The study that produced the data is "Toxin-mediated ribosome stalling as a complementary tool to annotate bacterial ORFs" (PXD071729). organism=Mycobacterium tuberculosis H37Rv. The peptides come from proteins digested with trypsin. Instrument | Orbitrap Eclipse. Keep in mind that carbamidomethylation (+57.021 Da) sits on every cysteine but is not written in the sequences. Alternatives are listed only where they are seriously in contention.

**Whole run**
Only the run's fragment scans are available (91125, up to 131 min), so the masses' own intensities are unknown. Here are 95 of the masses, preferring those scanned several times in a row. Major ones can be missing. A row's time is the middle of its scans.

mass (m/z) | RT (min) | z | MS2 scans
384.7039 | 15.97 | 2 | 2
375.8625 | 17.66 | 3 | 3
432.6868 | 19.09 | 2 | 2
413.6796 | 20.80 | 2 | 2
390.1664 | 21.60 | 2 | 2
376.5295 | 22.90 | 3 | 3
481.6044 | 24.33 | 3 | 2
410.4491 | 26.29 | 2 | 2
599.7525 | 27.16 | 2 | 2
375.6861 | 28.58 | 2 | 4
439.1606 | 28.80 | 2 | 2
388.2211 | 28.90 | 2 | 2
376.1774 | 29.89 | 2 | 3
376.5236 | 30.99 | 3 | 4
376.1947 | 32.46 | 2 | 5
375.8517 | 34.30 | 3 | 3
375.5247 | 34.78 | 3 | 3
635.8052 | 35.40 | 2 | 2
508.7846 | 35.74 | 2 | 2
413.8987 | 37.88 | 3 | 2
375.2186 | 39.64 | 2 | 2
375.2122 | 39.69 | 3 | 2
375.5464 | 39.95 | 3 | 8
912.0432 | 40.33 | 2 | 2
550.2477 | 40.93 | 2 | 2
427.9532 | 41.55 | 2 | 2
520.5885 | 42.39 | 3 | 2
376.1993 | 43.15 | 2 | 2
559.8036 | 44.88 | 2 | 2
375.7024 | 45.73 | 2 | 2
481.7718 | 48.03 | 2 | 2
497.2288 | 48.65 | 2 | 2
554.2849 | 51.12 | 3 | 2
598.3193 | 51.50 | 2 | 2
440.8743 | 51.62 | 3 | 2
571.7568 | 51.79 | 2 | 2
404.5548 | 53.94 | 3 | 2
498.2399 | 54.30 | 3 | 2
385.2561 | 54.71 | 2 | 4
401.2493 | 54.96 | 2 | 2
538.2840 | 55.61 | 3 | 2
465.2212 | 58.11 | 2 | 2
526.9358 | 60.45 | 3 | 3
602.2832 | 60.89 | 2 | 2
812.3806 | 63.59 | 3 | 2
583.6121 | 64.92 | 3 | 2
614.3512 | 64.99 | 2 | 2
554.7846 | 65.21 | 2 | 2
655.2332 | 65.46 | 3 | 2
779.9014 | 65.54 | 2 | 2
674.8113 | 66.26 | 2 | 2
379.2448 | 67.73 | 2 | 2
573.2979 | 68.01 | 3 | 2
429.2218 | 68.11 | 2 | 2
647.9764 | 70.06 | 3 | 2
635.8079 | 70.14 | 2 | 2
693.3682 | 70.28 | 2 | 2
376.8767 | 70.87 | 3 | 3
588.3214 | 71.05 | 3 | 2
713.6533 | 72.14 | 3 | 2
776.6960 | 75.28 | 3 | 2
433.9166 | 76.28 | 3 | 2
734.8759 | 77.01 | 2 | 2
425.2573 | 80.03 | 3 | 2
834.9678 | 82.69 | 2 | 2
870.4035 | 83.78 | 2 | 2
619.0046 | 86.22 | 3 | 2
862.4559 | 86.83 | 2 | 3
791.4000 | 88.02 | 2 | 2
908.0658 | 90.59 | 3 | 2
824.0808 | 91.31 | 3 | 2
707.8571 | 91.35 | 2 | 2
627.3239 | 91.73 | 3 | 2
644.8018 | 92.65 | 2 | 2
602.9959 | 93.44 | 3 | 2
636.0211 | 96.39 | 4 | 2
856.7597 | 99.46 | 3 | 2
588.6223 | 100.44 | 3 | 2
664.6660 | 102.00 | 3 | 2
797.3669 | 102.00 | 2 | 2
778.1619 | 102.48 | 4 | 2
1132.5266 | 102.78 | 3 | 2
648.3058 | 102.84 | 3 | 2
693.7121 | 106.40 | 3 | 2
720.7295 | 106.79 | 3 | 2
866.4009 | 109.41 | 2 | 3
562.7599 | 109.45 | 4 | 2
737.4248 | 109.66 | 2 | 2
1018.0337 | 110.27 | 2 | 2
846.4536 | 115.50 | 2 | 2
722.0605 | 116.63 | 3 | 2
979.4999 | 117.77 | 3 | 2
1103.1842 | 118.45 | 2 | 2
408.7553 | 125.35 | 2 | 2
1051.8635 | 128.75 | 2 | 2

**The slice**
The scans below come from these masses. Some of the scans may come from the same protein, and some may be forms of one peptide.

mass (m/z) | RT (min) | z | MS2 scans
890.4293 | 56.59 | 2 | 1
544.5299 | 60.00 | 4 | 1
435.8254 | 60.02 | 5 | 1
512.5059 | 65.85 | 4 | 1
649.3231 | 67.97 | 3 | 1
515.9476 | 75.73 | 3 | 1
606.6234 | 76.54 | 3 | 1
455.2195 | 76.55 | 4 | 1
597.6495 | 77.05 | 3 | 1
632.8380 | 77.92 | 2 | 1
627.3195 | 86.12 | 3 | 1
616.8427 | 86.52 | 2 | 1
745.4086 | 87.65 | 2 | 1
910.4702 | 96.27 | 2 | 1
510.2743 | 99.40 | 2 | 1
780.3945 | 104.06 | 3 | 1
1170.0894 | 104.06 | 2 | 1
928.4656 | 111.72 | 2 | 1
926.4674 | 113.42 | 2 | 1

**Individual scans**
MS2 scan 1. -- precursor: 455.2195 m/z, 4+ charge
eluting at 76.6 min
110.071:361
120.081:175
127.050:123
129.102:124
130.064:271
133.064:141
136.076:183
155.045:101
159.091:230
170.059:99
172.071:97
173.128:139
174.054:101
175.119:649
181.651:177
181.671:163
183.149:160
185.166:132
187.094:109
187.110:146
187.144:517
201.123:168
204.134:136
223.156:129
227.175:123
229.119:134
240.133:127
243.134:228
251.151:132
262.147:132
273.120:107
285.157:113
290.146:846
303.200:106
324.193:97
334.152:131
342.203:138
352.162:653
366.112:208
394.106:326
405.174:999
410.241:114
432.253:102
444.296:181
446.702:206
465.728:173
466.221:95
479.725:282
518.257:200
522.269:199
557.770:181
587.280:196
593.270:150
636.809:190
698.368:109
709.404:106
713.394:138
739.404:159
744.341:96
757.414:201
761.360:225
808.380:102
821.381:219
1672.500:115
Peak identities: {"175.119": "y1", "290.146": "y2", "405.174": "y3", "518.257": "y4", "761.360": "y6", "352.162": "b3", "522.269": "b5", "821.381": "b8", "479.725": "b9^2+", "557.770": "b11^2+", "273.120": "y2-NH3", "744.341": "y6-NH3", "334.152": "b3-H2O", "187.110": "a2", "201.123": "int(LD-CO)", "223.156": "int(HI-CO)", "229.119": "int(LD)", "251.151": "int(HI)", "593.270": "int(PSDHVG)", "110.071": "imm H", "159.091": "imm W"}
First choice: DVHIGPSDHVGWLDDR
Reliability: 0.99
Other candidates: nothing close

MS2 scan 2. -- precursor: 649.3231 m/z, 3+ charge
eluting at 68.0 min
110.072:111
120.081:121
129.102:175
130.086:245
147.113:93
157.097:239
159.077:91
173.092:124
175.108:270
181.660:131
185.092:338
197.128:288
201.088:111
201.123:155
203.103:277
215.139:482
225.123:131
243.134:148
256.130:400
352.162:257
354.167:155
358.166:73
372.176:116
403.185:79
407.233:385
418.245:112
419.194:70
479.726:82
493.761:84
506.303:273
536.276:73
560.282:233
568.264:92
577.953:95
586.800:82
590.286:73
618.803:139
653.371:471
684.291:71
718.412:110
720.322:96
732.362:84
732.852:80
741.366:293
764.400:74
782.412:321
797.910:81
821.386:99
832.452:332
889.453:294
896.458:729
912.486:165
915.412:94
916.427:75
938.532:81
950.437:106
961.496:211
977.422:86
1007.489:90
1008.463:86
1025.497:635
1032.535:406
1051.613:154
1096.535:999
Against scan 1, the neutral mass is about 128.10 Da heavier. The peaks in common include scan 1's b3, b8 and b9^2+. Shifted by that mass: that scan's y2 to 418.245 (y3 here), y6 to 889.453 (y7 here).
Peak identities: {"147.113": "y1", "418.245": "y3", "889.453": "y7", "741.366": "y13^2+", "797.910": "y14^2+", "352.162": "b3", "821.386": "b8", "479.726": "b9^2+", "129.102": "y1-H2O", "130.086": "y1-NH3", "732.362": "y13-H2O^2+", "732.852": "y13-NH3^2+", "1096.535": "b11-H2O", "110.072": "imm H"}
First choice: DVHIGPSDHVGWLDDRK
Reliability: 0.90
Other candidates: nothing close
Probable co-eluting peptide: TTAENEFVM(ox)LK (2+, m/z 649.82): b2 203.103, b4 403.185, y3 407.233, y4 506.303, y5 653.371, y6 782.412, y7 896.458

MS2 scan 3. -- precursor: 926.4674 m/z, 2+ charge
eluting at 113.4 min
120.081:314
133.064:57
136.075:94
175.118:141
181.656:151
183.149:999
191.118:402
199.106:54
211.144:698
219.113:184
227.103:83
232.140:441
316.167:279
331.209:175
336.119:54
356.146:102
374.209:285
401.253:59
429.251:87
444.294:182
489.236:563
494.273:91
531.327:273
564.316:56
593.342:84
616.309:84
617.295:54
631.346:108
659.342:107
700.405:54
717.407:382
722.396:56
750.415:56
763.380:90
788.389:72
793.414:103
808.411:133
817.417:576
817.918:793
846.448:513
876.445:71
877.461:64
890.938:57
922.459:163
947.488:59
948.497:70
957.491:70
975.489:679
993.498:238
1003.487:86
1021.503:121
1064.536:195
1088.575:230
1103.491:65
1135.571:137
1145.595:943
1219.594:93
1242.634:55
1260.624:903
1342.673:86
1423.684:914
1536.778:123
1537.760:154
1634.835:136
Peak identities: {"175.118": "y1", "232.140": "y2", "331.209": "y3", "444.294": "y4", "531.327": "y5", "717.407": "y6", "846.448": "y7", "975.489": "y8", "1088.575": "y9", "1145.595": "y10", "1260.624": "y11", "1423.684": "y12", "1536.778": "y13", "817.417": "y14^2+", "219.113": "b2", "316.167": "b3", "429.251": "b4", "957.491": "y8-H2O", "808.411": "y14-H2O^2+", "191.118": "a2", "401.253": "a4", "183.149": "int(PL-CO)", "211.144": "int(PL)", "336.119": "int(YDG)", "374.209": "int(PLY)", "489.236": "int(PLYD)", "659.342": "int(PLYDGL)", "120.081": "imm F", "136.075": "imm Y", "817.918": "y14^2+ iso1"}
First choice: AFPLYDGLEEWSLVGR
Reliability: 0.99
Other candidates: nothing close

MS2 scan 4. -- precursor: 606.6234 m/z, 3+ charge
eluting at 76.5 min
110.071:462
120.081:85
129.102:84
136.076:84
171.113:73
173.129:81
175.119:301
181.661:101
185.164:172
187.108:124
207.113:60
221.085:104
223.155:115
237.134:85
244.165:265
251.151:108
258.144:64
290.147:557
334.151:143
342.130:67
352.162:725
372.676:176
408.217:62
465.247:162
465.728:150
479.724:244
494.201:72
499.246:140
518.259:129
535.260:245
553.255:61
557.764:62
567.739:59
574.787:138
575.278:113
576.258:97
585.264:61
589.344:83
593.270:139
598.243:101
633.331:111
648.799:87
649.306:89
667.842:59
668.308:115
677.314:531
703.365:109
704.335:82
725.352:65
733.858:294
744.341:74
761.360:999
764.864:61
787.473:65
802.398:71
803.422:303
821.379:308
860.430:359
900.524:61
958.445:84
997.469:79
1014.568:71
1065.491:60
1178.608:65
The same neutral mass as scan 1, at another charge and at about the same time. Recurring here: that scan's b3, b8, b9^2+, b11^2+, y1, y2, y4 and y6.
Peak identities: {"175.119": "y1", "290.147": "y2", "518.259": "y4", "704.335": "y5", "761.360": "y6", "860.430": "y7", "499.246": "y8^2+", "648.799": "y11^2+", "677.314": "y12^2+", "733.858": "y13^2+", "535.260": "y14^3+", "352.162": "b3", "465.247": "b4", "821.379": "b8", "958.445": "b9", "479.724": "b9^2+", "557.764": "b11^2+", "764.864": "b14^2+", "744.341": "y6-NH3", "668.308": "y12-H2O^2+", "725.352": "y13-NH3^2+", "334.151": "b3-H2O", "187.108": "a2", "171.113": "int(IG)", "223.155": "int(HI-CO)", "237.134": "int(VH)", "251.151": "int(HI)", "593.270": "int(PSDHVG)", "110.071": "imm H", "649.306": "y11^2+ iso1"}
First choice: DVHIGPSDHVGWLDDR
Reliability: 0.99
Other candidates: nothing close

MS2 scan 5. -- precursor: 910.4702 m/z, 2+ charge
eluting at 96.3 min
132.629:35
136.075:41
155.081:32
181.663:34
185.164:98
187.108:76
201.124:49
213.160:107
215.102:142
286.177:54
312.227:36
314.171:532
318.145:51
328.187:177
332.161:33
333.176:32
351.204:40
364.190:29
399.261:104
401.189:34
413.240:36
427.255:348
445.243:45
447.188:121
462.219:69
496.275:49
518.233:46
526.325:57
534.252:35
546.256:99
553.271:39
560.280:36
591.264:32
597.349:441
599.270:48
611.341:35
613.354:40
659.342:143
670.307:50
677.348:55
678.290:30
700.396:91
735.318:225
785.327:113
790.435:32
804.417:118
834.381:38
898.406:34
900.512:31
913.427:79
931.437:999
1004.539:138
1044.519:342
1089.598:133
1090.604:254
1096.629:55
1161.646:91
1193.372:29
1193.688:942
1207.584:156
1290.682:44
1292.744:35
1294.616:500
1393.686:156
Peak identities: {"333.176": "y3", "462.219": "y4", "591.264": "y5", "678.290": "y6", "735.318": "y7", "834.381": "y8", "931.437": "y9", "1044.519": "y10", "1207.584": "y11", "1294.616": "y12", "1393.686": "y13", "215.102": "b2", "314.171": "b3", "427.255": "b4", "526.325": "b5", "613.354": "b6", "913.427": "y9-H2O", "187.108": "a2", "286.177": "a3", "399.261": "a4", "185.164": "int(VL-CO)", "213.160": "int(VL)", "312.227": "int(VLV)", "328.187": "int(DVL)", "364.190": "int(SYL)", "599.270": "int(PVGSEE)", "136.075": "imm Y"}
First choice: VDVLVSYLPVGSEEADK
Reliability: 0.99
Other candidates: nothing close

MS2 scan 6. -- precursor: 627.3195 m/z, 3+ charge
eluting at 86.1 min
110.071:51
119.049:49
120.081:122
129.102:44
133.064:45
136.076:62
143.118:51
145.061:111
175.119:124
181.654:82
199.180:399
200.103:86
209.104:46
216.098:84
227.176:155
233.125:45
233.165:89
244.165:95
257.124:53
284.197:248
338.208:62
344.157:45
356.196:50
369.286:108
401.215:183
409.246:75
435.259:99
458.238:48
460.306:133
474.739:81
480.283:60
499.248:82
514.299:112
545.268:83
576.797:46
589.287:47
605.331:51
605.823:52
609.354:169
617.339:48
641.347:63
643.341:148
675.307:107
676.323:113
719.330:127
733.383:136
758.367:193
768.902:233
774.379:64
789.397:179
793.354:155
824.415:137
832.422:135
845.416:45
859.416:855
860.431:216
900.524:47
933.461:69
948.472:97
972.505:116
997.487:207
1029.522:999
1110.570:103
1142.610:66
Peak identities: {"175.119": "y1", "458.238": "y4", "545.268": "y5", "789.397": "y7", "860.431": "y8", "997.487": "y9", "499.248": "y9^2+", "1110.570": "y10", "605.331": "y11^2+", "733.383": "y14^2+", "768.902": "y15^2+", "145.061": "b2", "216.098": "b3", "344.157": "b4", "824.415": "y16-NH3^2+", "257.124": "int(GAQ)", "284.197": "int(AVL)", "356.196": "int(NAAV)", "110.071": "imm H"}
First choice: SGAQANAAVLHALMSPGER
Reliability: 0.98
Other candidates: nothing close

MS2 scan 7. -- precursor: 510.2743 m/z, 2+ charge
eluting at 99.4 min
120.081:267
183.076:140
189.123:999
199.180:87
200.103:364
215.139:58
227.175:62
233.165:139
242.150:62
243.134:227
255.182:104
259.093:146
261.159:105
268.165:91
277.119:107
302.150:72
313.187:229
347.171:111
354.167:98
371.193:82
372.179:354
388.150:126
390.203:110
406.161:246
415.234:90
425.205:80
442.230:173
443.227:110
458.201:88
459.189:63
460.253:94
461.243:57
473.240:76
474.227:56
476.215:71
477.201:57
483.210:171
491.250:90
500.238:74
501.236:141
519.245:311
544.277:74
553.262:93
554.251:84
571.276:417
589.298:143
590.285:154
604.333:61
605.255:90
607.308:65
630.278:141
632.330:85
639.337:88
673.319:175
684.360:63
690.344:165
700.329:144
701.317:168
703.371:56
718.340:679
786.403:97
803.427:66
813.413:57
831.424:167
Peak identities: {"189.123": "y2", "200.103": "b2", "313.187": "b3", "442.230": "b4", "571.276": "b5", "718.340": "b6", "831.424": "b7", "183.076": "b2-NH3", "425.205": "b4-NH3", "553.262": "b5-H2O", "554.251": "b5-NH3", "700.329": "b6-H2O", "701.317": "b6-NH3", "813.413": "b7-H2O", "690.344": "a6", "803.427": "a7", "199.180": "int(II-CO)", "215.139": "int(LE-CO)", "227.175": "int(II)", "233.165": "int(FI-CO)", "242.150": "int(QL)", "243.134": "int(LE)", "259.093": "int(EE)", "261.159": "int(FI)", "277.119": "int(EF)", "354.167": "int(LEE-H2O)", "371.193": "int(QLE)", "372.179": "int(LEE)", "388.150": "int(EEF-H2O)", "390.203": "int(EFI)", "406.161": "int(EEF)", "500.238": "int(QLEE)", "519.245": "int(LEEF)", "120.081": "imm F"}
First choice: AQLEEFIIG
Reliability: 0.99
Other candidates: nothing close

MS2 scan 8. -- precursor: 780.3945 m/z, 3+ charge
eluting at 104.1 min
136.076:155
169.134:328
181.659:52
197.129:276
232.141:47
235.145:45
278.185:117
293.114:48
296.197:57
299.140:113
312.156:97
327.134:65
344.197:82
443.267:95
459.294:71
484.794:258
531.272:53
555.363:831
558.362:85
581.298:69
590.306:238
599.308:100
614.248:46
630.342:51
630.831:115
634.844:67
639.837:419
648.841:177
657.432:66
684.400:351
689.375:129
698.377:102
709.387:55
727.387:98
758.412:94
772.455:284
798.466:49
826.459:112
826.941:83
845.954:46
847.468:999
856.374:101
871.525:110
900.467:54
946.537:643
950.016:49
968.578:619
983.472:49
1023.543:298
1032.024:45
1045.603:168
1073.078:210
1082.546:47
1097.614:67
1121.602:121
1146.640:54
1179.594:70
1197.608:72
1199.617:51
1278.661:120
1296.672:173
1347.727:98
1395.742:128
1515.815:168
Peak identities: {"459.294": "y4", "558.362": "y5", "657.432": "y6", "772.455": "y7", "871.525": "y8", "968.578": "y9", "484.794": "y9^2+", "1097.614": "y10", "327.134": "b2", "614.248": "b5", "856.374": "b7", "299.140": "a2", "312.156": "int(PVD)", "136.076": "imm Y"}
First choice: YYADTIELSDAEPVDVVQALK
Reliability: 0.99
Other candidates: nothing close
Probable co-eluting peptide: VPVFVFHPAGGSTVVYEPLLGR (3+, m/z 781.10): b2 197.129, y2 232.141, b3 296.197, b4 443.267, y5 555.363, y6 684.400, b7 826.459, y7 847.468, y8 946.537, y9 1045.603, b13 1296.672, y13 1347.727, b14 1395.742, y15 1515.815

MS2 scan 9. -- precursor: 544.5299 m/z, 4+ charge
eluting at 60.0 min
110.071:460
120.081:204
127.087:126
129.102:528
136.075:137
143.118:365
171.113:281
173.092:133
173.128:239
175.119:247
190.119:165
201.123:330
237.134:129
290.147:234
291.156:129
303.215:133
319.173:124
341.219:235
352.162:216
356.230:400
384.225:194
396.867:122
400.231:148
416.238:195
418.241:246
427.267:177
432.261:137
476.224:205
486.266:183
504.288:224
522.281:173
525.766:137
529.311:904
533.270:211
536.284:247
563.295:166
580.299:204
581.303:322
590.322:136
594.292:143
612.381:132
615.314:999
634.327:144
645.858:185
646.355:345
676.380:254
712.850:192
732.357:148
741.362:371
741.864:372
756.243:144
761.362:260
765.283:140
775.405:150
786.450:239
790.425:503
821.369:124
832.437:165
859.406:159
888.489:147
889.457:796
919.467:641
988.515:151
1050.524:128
Compared with scan 2, the neutral mass is about 229.14 Da heavier. Shared peaks include scan 2's y3, y7 and y13^2+. Moved by the same mass, divided by the ion's charge: that scan's b3 to 581.303 (b5 here), b8 to 1050.524 (b10 here), b9^2+ to 594.292 (b11^2+ here).
Peak identities: {"303.215": "y2", "418.241": "y3", "533.270": "y4", "646.355": "y5", "832.437": "y6", "889.457": "y7", "988.515": "y8", "563.295": "y9^2+", "712.850": "y12^2+", "741.362": "y13^2+", "173.092": "b3^2+", "581.303": "b5", "291.156": "b5^2+", "1050.524": "b10", "525.766": "b10^2+", "594.292": "b11^2+", "129.102": "y1-H2O", "400.231": "y3-H2O", "732.357": "y13-H2O^2+", "676.380": "b6-H2O", "352.162": "int(DVH)", "110.071": "imm H", "741.864": "y13^2+ iso1"}
First choice: TKDVHIGPSDHVGWLDDRK
Reliability: 0.99
Other candidates: nothing close

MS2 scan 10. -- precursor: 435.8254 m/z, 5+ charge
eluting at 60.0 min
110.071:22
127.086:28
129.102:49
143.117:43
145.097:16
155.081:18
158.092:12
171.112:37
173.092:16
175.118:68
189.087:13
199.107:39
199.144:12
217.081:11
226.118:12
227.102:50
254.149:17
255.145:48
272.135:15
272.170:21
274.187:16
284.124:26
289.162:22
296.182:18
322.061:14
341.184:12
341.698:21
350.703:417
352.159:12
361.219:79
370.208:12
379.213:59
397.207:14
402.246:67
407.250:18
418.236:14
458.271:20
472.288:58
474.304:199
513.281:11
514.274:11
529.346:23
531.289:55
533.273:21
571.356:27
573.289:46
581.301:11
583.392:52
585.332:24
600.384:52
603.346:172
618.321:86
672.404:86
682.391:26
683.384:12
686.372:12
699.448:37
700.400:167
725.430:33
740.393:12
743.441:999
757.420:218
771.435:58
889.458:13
Same neutral mass as scan 9, in a different charge state and at about the same time. Recurring here: scan 9's b3^2+, b5, y3, y4 and y7.
Peak identities: {"418.236": "y3", "533.273": "y4", "889.458": "y7", "173.092": "b3^2+", "581.301": "b5", "129.102": "y1-H2O", "110.071": "imm H"}
First choice: TKDVHIGPSDHVGWLDDRK
Reliability: 0.90
Other candidates: nothing close

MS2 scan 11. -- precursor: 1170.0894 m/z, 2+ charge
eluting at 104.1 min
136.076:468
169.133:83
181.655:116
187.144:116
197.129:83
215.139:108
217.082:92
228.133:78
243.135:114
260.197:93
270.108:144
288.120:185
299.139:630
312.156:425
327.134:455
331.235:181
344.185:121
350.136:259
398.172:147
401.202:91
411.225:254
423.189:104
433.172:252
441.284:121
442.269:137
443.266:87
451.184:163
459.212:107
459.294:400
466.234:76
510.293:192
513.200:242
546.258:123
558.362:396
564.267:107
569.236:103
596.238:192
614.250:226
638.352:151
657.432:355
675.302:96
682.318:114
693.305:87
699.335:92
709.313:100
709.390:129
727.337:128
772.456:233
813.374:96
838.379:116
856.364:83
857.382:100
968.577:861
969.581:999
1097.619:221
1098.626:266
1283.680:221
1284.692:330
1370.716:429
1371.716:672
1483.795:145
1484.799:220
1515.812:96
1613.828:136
The same neutral mass as scan 8, in a different charge state and at about the same time. The peaks in common include scan 8's b5, b7, y4, y5, y6, y7, y9 and y10.
Peak identities: {"260.197": "y2", "331.235": "y3", "459.294": "y4", "558.362": "y5", "657.432": "y6", "772.456": "y7", "968.577": "y9", "1097.619": "y10", "1283.680": "y12", "1370.716": "y13", "1483.795": "y14", "327.134": "b2", "398.172": "b3", "513.200": "b4", "614.250": "b5", "727.337": "b6", "856.364": "b7", "441.284": "y4-H2O", "442.269": "y4-NH3", "596.238": "b5-H2O", "709.313": "b6-H2O", "299.139": "a2", "699.335": "a6", "169.133": "int(PV-CO)", "187.144": "int(TI-CO)", "197.129": "int(PV)", "215.139": "int(TI)", "217.082": "int(DT)", "228.133": "int(VQ)", "243.135": "int(IE)", "270.108": "int(ADT-H2O)", "288.120": "int(ADT)", "312.156": "int(PVD)", "344.185": "int(TIE)", "350.136": "int(YAD)", "401.202": "int(ADTI)", "411.225": "int(PVDV)", "451.184": "int(YADT)", "459.212": "int(DTIE)", "510.293": "int(PVDVV)", "638.352": "int(PVDVVQ)", "136.076": "imm Y", "969.581": "y9 iso1", "1098.626": "y10 iso1", "1284.692": "y12 iso1", "1371.716": "y13 iso1", "1484.799": "y14 iso1"}
First choice: YYADTIELSDAEPVDVVQALK
Reliability: 0.99
Other candidates: nothing close

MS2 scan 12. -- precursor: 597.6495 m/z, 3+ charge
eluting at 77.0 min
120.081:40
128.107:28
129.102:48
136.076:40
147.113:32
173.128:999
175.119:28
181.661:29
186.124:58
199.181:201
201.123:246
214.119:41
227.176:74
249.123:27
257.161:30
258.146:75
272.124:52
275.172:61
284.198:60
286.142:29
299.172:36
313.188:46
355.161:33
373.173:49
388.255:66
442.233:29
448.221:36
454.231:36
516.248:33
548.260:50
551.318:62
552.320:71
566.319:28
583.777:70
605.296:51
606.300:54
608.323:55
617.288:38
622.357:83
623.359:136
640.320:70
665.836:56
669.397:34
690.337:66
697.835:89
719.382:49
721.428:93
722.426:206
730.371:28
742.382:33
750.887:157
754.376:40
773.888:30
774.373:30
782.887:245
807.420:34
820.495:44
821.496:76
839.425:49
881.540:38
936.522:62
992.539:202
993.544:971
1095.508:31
Peak identities: {"175.119": "y1", "617.288": "y5", "730.371": "y6", "1095.508": "y10", "548.260": "y10^2+", "583.777": "y11^2+", "640.320": "y12^2+", "697.835": "y13^2+", "754.376": "y14^2+", "782.887": "y15^2+", "839.425": "y16^2+", "227.176": "b2", "284.198": "b3", "608.323": "y12-CH4SO^2+", "665.836": "y13-CH4SO^2+", "750.887": "y15-CH4SO^2+", "773.888": "y15-H2O^2+", "774.373": "y15-NH3^2+", "199.181": "a2"}
First choice: LLGLDLANGGHLTHGM(ox)R
Reliability: 0.99
Other candidates: nothing close

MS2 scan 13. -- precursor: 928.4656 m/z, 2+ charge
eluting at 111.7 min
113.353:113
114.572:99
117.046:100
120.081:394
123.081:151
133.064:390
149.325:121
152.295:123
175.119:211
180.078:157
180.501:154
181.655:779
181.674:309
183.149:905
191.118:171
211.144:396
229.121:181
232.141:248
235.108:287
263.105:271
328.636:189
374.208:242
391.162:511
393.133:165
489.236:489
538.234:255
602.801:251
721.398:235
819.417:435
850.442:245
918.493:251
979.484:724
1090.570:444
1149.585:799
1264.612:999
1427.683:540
Compared with scan 3, this peptide measures about 4.00 Da heavier. The peaks in common include that scan's y1 and y2. Moved by the same mass: that scan's y6 to 721.398, y7 to 850.442, y8 to 979.484, y10 to 1149.585, y11 to 1264.612.
Peak identities: {"175.119": "y1", "232.141": "y2", "721.398": "y6", "850.442": "y7", "979.484": "y8", "1149.585": "y10", "1264.612": "y11", "1427.683": "y12", "819.417": "y14^2+", "191.118": "a2", "183.149": "int(PL-CO)", "211.144": "int(PL)", "374.208": "int(PLY)", "489.236": "int(PLYD)", "120.081": "imm F"}
First choice: AFPLYDGLEEW(kyn)SLVGR
Reliability: 0.85
Other candidates: nothing close

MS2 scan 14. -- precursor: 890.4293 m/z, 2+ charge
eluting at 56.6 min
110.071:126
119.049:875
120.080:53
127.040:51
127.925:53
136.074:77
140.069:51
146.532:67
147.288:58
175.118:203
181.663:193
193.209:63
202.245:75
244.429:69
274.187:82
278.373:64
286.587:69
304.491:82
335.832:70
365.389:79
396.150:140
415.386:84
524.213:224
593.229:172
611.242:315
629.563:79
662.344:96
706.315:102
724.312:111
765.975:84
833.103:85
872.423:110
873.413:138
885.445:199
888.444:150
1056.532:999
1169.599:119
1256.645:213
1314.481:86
Peak identities: {"175.118": "y1", "274.187": "y2", "662.344": "y6", "888.444": "y8", "1056.532": "y10", "1169.599": "y11", "1256.645": "y12", "396.150": "b3", "524.213": "b4", "611.242": "b5", "724.312": "b6", "593.229": "b5-H2O", "706.315": "b6-H2O", "110.071": "imm H"}
First choice: (ac)-SEHQSLPAPEASTEVR
Reliability: 0.99
Other candidates: nothing close

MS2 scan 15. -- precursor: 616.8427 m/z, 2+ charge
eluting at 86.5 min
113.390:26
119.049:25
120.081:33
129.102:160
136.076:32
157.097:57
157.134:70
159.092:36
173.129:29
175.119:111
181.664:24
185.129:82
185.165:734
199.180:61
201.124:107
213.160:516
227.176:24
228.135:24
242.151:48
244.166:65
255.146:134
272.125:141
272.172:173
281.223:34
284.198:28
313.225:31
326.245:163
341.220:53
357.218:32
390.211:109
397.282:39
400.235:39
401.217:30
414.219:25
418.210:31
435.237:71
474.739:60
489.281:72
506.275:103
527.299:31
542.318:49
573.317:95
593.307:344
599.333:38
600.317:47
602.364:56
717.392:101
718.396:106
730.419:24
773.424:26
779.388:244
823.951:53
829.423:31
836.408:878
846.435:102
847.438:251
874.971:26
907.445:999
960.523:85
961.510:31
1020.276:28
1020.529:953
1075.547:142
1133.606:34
Peak identities: {"175.119": "y1", "272.172": "y2", "435.237": "y3", "506.275": "y4", "593.307": "y5", "779.388": "y6", "836.408": "y7", "907.445": "y8", "1020.529": "y9", "1133.606": "y10", "213.160": "b2", "326.245": "b3", "397.282": "b4", "961.510": "b9", "255.146": "y2-NH3", "418.210": "y3-NH3", "185.165": "a2", "157.134": "int(IA-CO)", "185.129": "int(IA)", "199.180": "int(II-CO)", "227.176": "int(II)", "242.151": "int(IAG)", "136.076": "imm Y", "159.092": "imm W"}
First choice: VIIAGWSAYPR
Reliability: 0.99
Other candidates: nothing close
Probable co-eluting peptide: GVDIEDLVSQR (2+, m/z 615.82): b2 157.097, b3 272.125, y3 390.211, y4 489.281, y5 602.364, y6 717.392, y7 846.435

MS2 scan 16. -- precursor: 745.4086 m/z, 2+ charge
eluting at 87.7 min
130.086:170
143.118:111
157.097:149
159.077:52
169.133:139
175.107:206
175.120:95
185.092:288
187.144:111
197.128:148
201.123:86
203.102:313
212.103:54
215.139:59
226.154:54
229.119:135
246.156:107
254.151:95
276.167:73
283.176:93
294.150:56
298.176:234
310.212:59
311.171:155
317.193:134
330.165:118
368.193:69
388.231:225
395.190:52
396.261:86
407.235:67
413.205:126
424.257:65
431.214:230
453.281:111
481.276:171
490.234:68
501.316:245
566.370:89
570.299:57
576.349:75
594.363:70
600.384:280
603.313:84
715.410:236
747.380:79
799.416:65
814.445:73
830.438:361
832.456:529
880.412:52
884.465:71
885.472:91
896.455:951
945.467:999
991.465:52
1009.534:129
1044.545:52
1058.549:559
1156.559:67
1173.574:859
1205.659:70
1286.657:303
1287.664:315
Peak identities: {"294.150": "y2", "407.235": "y3", "570.299": "y4", "799.416": "y7", "896.455": "y8", "1009.534": "y9", "1205.659": "y11", "481.276": "b6", "594.363": "b7", "130.086": "y1-NH3", "832.456": "y8-CH4SO", "576.349": "b7-H2O", "143.118": "a2", "453.281": "a6", "566.370": "a7"}
First choice: GIGGPVIPASAYLM(ox)K
Reliability: 0.99
Other candidates: nothing close
Probable co-eluting peptide: TTLDLDDDVIAAAR (2+, m/z 744.88): y1 175.120, b2 203.102, y2 246.156, y3 317.193, y4 388.231, b4 431.214, y5 501.316, y6 600.384, y7 715.410, y8 830.438, y9 945.467, y10 1058.549, y11 1173.574, y12 1286.657

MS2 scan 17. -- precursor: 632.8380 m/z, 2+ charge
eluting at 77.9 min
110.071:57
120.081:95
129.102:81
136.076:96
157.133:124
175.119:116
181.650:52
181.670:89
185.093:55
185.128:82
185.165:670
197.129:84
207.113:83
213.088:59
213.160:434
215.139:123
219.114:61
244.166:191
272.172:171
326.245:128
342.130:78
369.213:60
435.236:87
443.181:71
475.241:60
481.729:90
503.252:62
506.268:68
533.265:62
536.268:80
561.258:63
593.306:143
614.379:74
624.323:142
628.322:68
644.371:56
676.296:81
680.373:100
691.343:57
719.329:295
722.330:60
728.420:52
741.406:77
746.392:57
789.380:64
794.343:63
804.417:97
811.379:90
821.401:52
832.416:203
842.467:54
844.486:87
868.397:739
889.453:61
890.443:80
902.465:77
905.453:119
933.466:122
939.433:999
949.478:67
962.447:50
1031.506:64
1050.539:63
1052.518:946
Relative to scan 15, the neutral mass is about 31.99 Da heavier. The peaks in common include scan 15's b2, b3, y1, y2, y3, y4 and y5. Shifted by that mass: scan 15's y6 to 811.379, y7 to 868.397, y8 to 939.433, y9 to 1052.518.
Peak identities: {"175.119": "y1", "272.172": "y2", "435.236": "y3", "506.268": "y4", "593.306": "y5", "811.379": "y6", "868.397": "y7", "939.433": "y8", "1052.518": "y9", "213.160": "b2", "326.245": "b3", "794.343": "y6-NH3", "185.165": "a2", "624.323": "precursor-NH3^2+", "157.133": "int(IA-CO)", "185.128": "int(IA)", "136.076": "imm Y"}
First choice: VIIAGW(diox)SAYPR
Reliability: 0.90
Other candidates: nothing close

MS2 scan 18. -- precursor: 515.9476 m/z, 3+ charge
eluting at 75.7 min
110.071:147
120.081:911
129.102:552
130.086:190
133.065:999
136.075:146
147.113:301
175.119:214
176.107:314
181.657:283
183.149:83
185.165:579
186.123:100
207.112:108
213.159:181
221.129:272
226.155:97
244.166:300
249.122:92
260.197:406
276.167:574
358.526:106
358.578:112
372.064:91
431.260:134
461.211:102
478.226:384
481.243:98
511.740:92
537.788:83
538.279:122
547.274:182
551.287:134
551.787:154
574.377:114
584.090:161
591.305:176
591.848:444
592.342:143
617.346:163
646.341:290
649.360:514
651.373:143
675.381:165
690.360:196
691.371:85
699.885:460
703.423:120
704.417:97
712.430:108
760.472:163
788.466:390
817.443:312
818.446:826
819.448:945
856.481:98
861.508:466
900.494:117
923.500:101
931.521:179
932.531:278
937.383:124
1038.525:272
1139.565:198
Peak identities: {"147.113": "y1", "260.197": "y2", "547.274": "y5", "646.341": "y6", "856.481": "y8", "591.848": "y11^2+", "649.360": "y12^2+", "699.885": "y13^2+", "249.122": "b2", "690.360": "b6", "900.494": "b8", "129.102": "y1-H2O", "130.086": "y1-NH3", "221.129": "a2", "120.081": "imm F"}
First choice: FTDARVPIVGDDIK
Reliability: 0.99
Other candidates: nothing close

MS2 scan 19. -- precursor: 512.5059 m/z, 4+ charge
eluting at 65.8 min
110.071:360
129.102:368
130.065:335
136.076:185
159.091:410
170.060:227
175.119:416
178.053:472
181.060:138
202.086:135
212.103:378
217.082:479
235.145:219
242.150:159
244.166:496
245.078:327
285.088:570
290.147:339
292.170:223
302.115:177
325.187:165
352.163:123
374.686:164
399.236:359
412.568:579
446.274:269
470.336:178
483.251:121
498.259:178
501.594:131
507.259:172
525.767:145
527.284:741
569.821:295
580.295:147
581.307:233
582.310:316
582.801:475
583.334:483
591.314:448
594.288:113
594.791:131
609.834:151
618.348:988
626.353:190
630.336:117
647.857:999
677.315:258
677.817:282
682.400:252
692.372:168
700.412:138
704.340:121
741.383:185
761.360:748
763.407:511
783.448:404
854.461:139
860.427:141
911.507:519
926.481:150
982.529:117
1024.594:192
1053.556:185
Relative to scan 9, the neutral mass is about 128.10 Da lighter. The peaks in common include that scan's b5 and b10^2+. Moved by the same mass: scan 9's y2 to 175.119 (y1 here), y3 to 290.147 (y2 here), y6 to 704.340 (y5 here), y7 to 761.360 (y6 here), y8 to 860.427 (y7 here).
Peak identities: {"175.119": "y1", "290.147": "y2", "704.340": "y5", "761.360": "y6", "860.427": "y7", "677.315": "y12^2+", "581.307": "b5", "525.767": "b10^2+", "110.071": "imm H", "159.091": "imm W", "677.817": "y12^2+ iso1"}
First choice: TKDVHIGPSDHVGWLDDR
Reliability: 0.90
Other candidates: nothing close

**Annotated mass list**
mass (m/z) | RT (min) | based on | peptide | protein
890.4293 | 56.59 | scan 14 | (ac)-SEHQSLPAPEASTEVR | ino1
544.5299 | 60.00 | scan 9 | TKDVHIGPSDHVGWLDDRK | ino1
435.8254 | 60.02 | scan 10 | TKDVHIGPSDHVGWLDDRK | ino1
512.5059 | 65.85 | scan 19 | TKDVHIGPSDHVGWLDDR | ino1
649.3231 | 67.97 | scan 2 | DVHIGPSDHVGWLDDRK | ino1
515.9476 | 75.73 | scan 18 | FTDARVPIVGDDIK | ino1
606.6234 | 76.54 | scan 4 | DVHIGPSDHVGWLDDR | ino1
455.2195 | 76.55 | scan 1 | DVHIGPSDHVGWLDDR | ino1
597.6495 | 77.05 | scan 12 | LLGLDLANGGHLTHGM(ox)R | glyA1
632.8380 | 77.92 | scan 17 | VIIAGW(diox)SAYPR | glyA1
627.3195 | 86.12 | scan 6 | SGAQANAAVLHALMSPGER | glyA1
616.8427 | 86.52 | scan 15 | VIIAGWSAYPR | glyA1
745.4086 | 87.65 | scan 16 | GIGGPVIPASAYLM(ox)K | ino1
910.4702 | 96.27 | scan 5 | VDVLVSYLPVGSEEADK | ino1
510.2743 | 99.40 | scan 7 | AQLEEFIIG | ino1
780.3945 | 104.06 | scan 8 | YYADTIELSDAEPVDVVQALK | ino1
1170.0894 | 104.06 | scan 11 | YYADTIELSDAEPVDVVQALK | ino1
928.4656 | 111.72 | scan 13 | AFPLYDGLEEW(kyn)SLVGR | glyA1
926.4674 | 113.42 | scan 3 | AFPLYDGLEEWSLVGR | glyA1

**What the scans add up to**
- Scans 1, 2, 4, 5, 7, 8, 9, 10, 11, 14, 16, 18 and 19: 10 peptides of Inositol-3-phosphate synthase (ino1, P9WKI1). These scans cover residues 2-17, 115-135, 139-155, 186-199, 266-284, 332-346 and 359-367 of its 367 residues.
- Scans 3, 6, 12, 13, 15 and 17: 4 peptides of Serine hydroxymethyltransferase 1 (glyA1, P9WGI9). These scans cover residues 106-141, 179-189 and 423-438 of its 438 residues.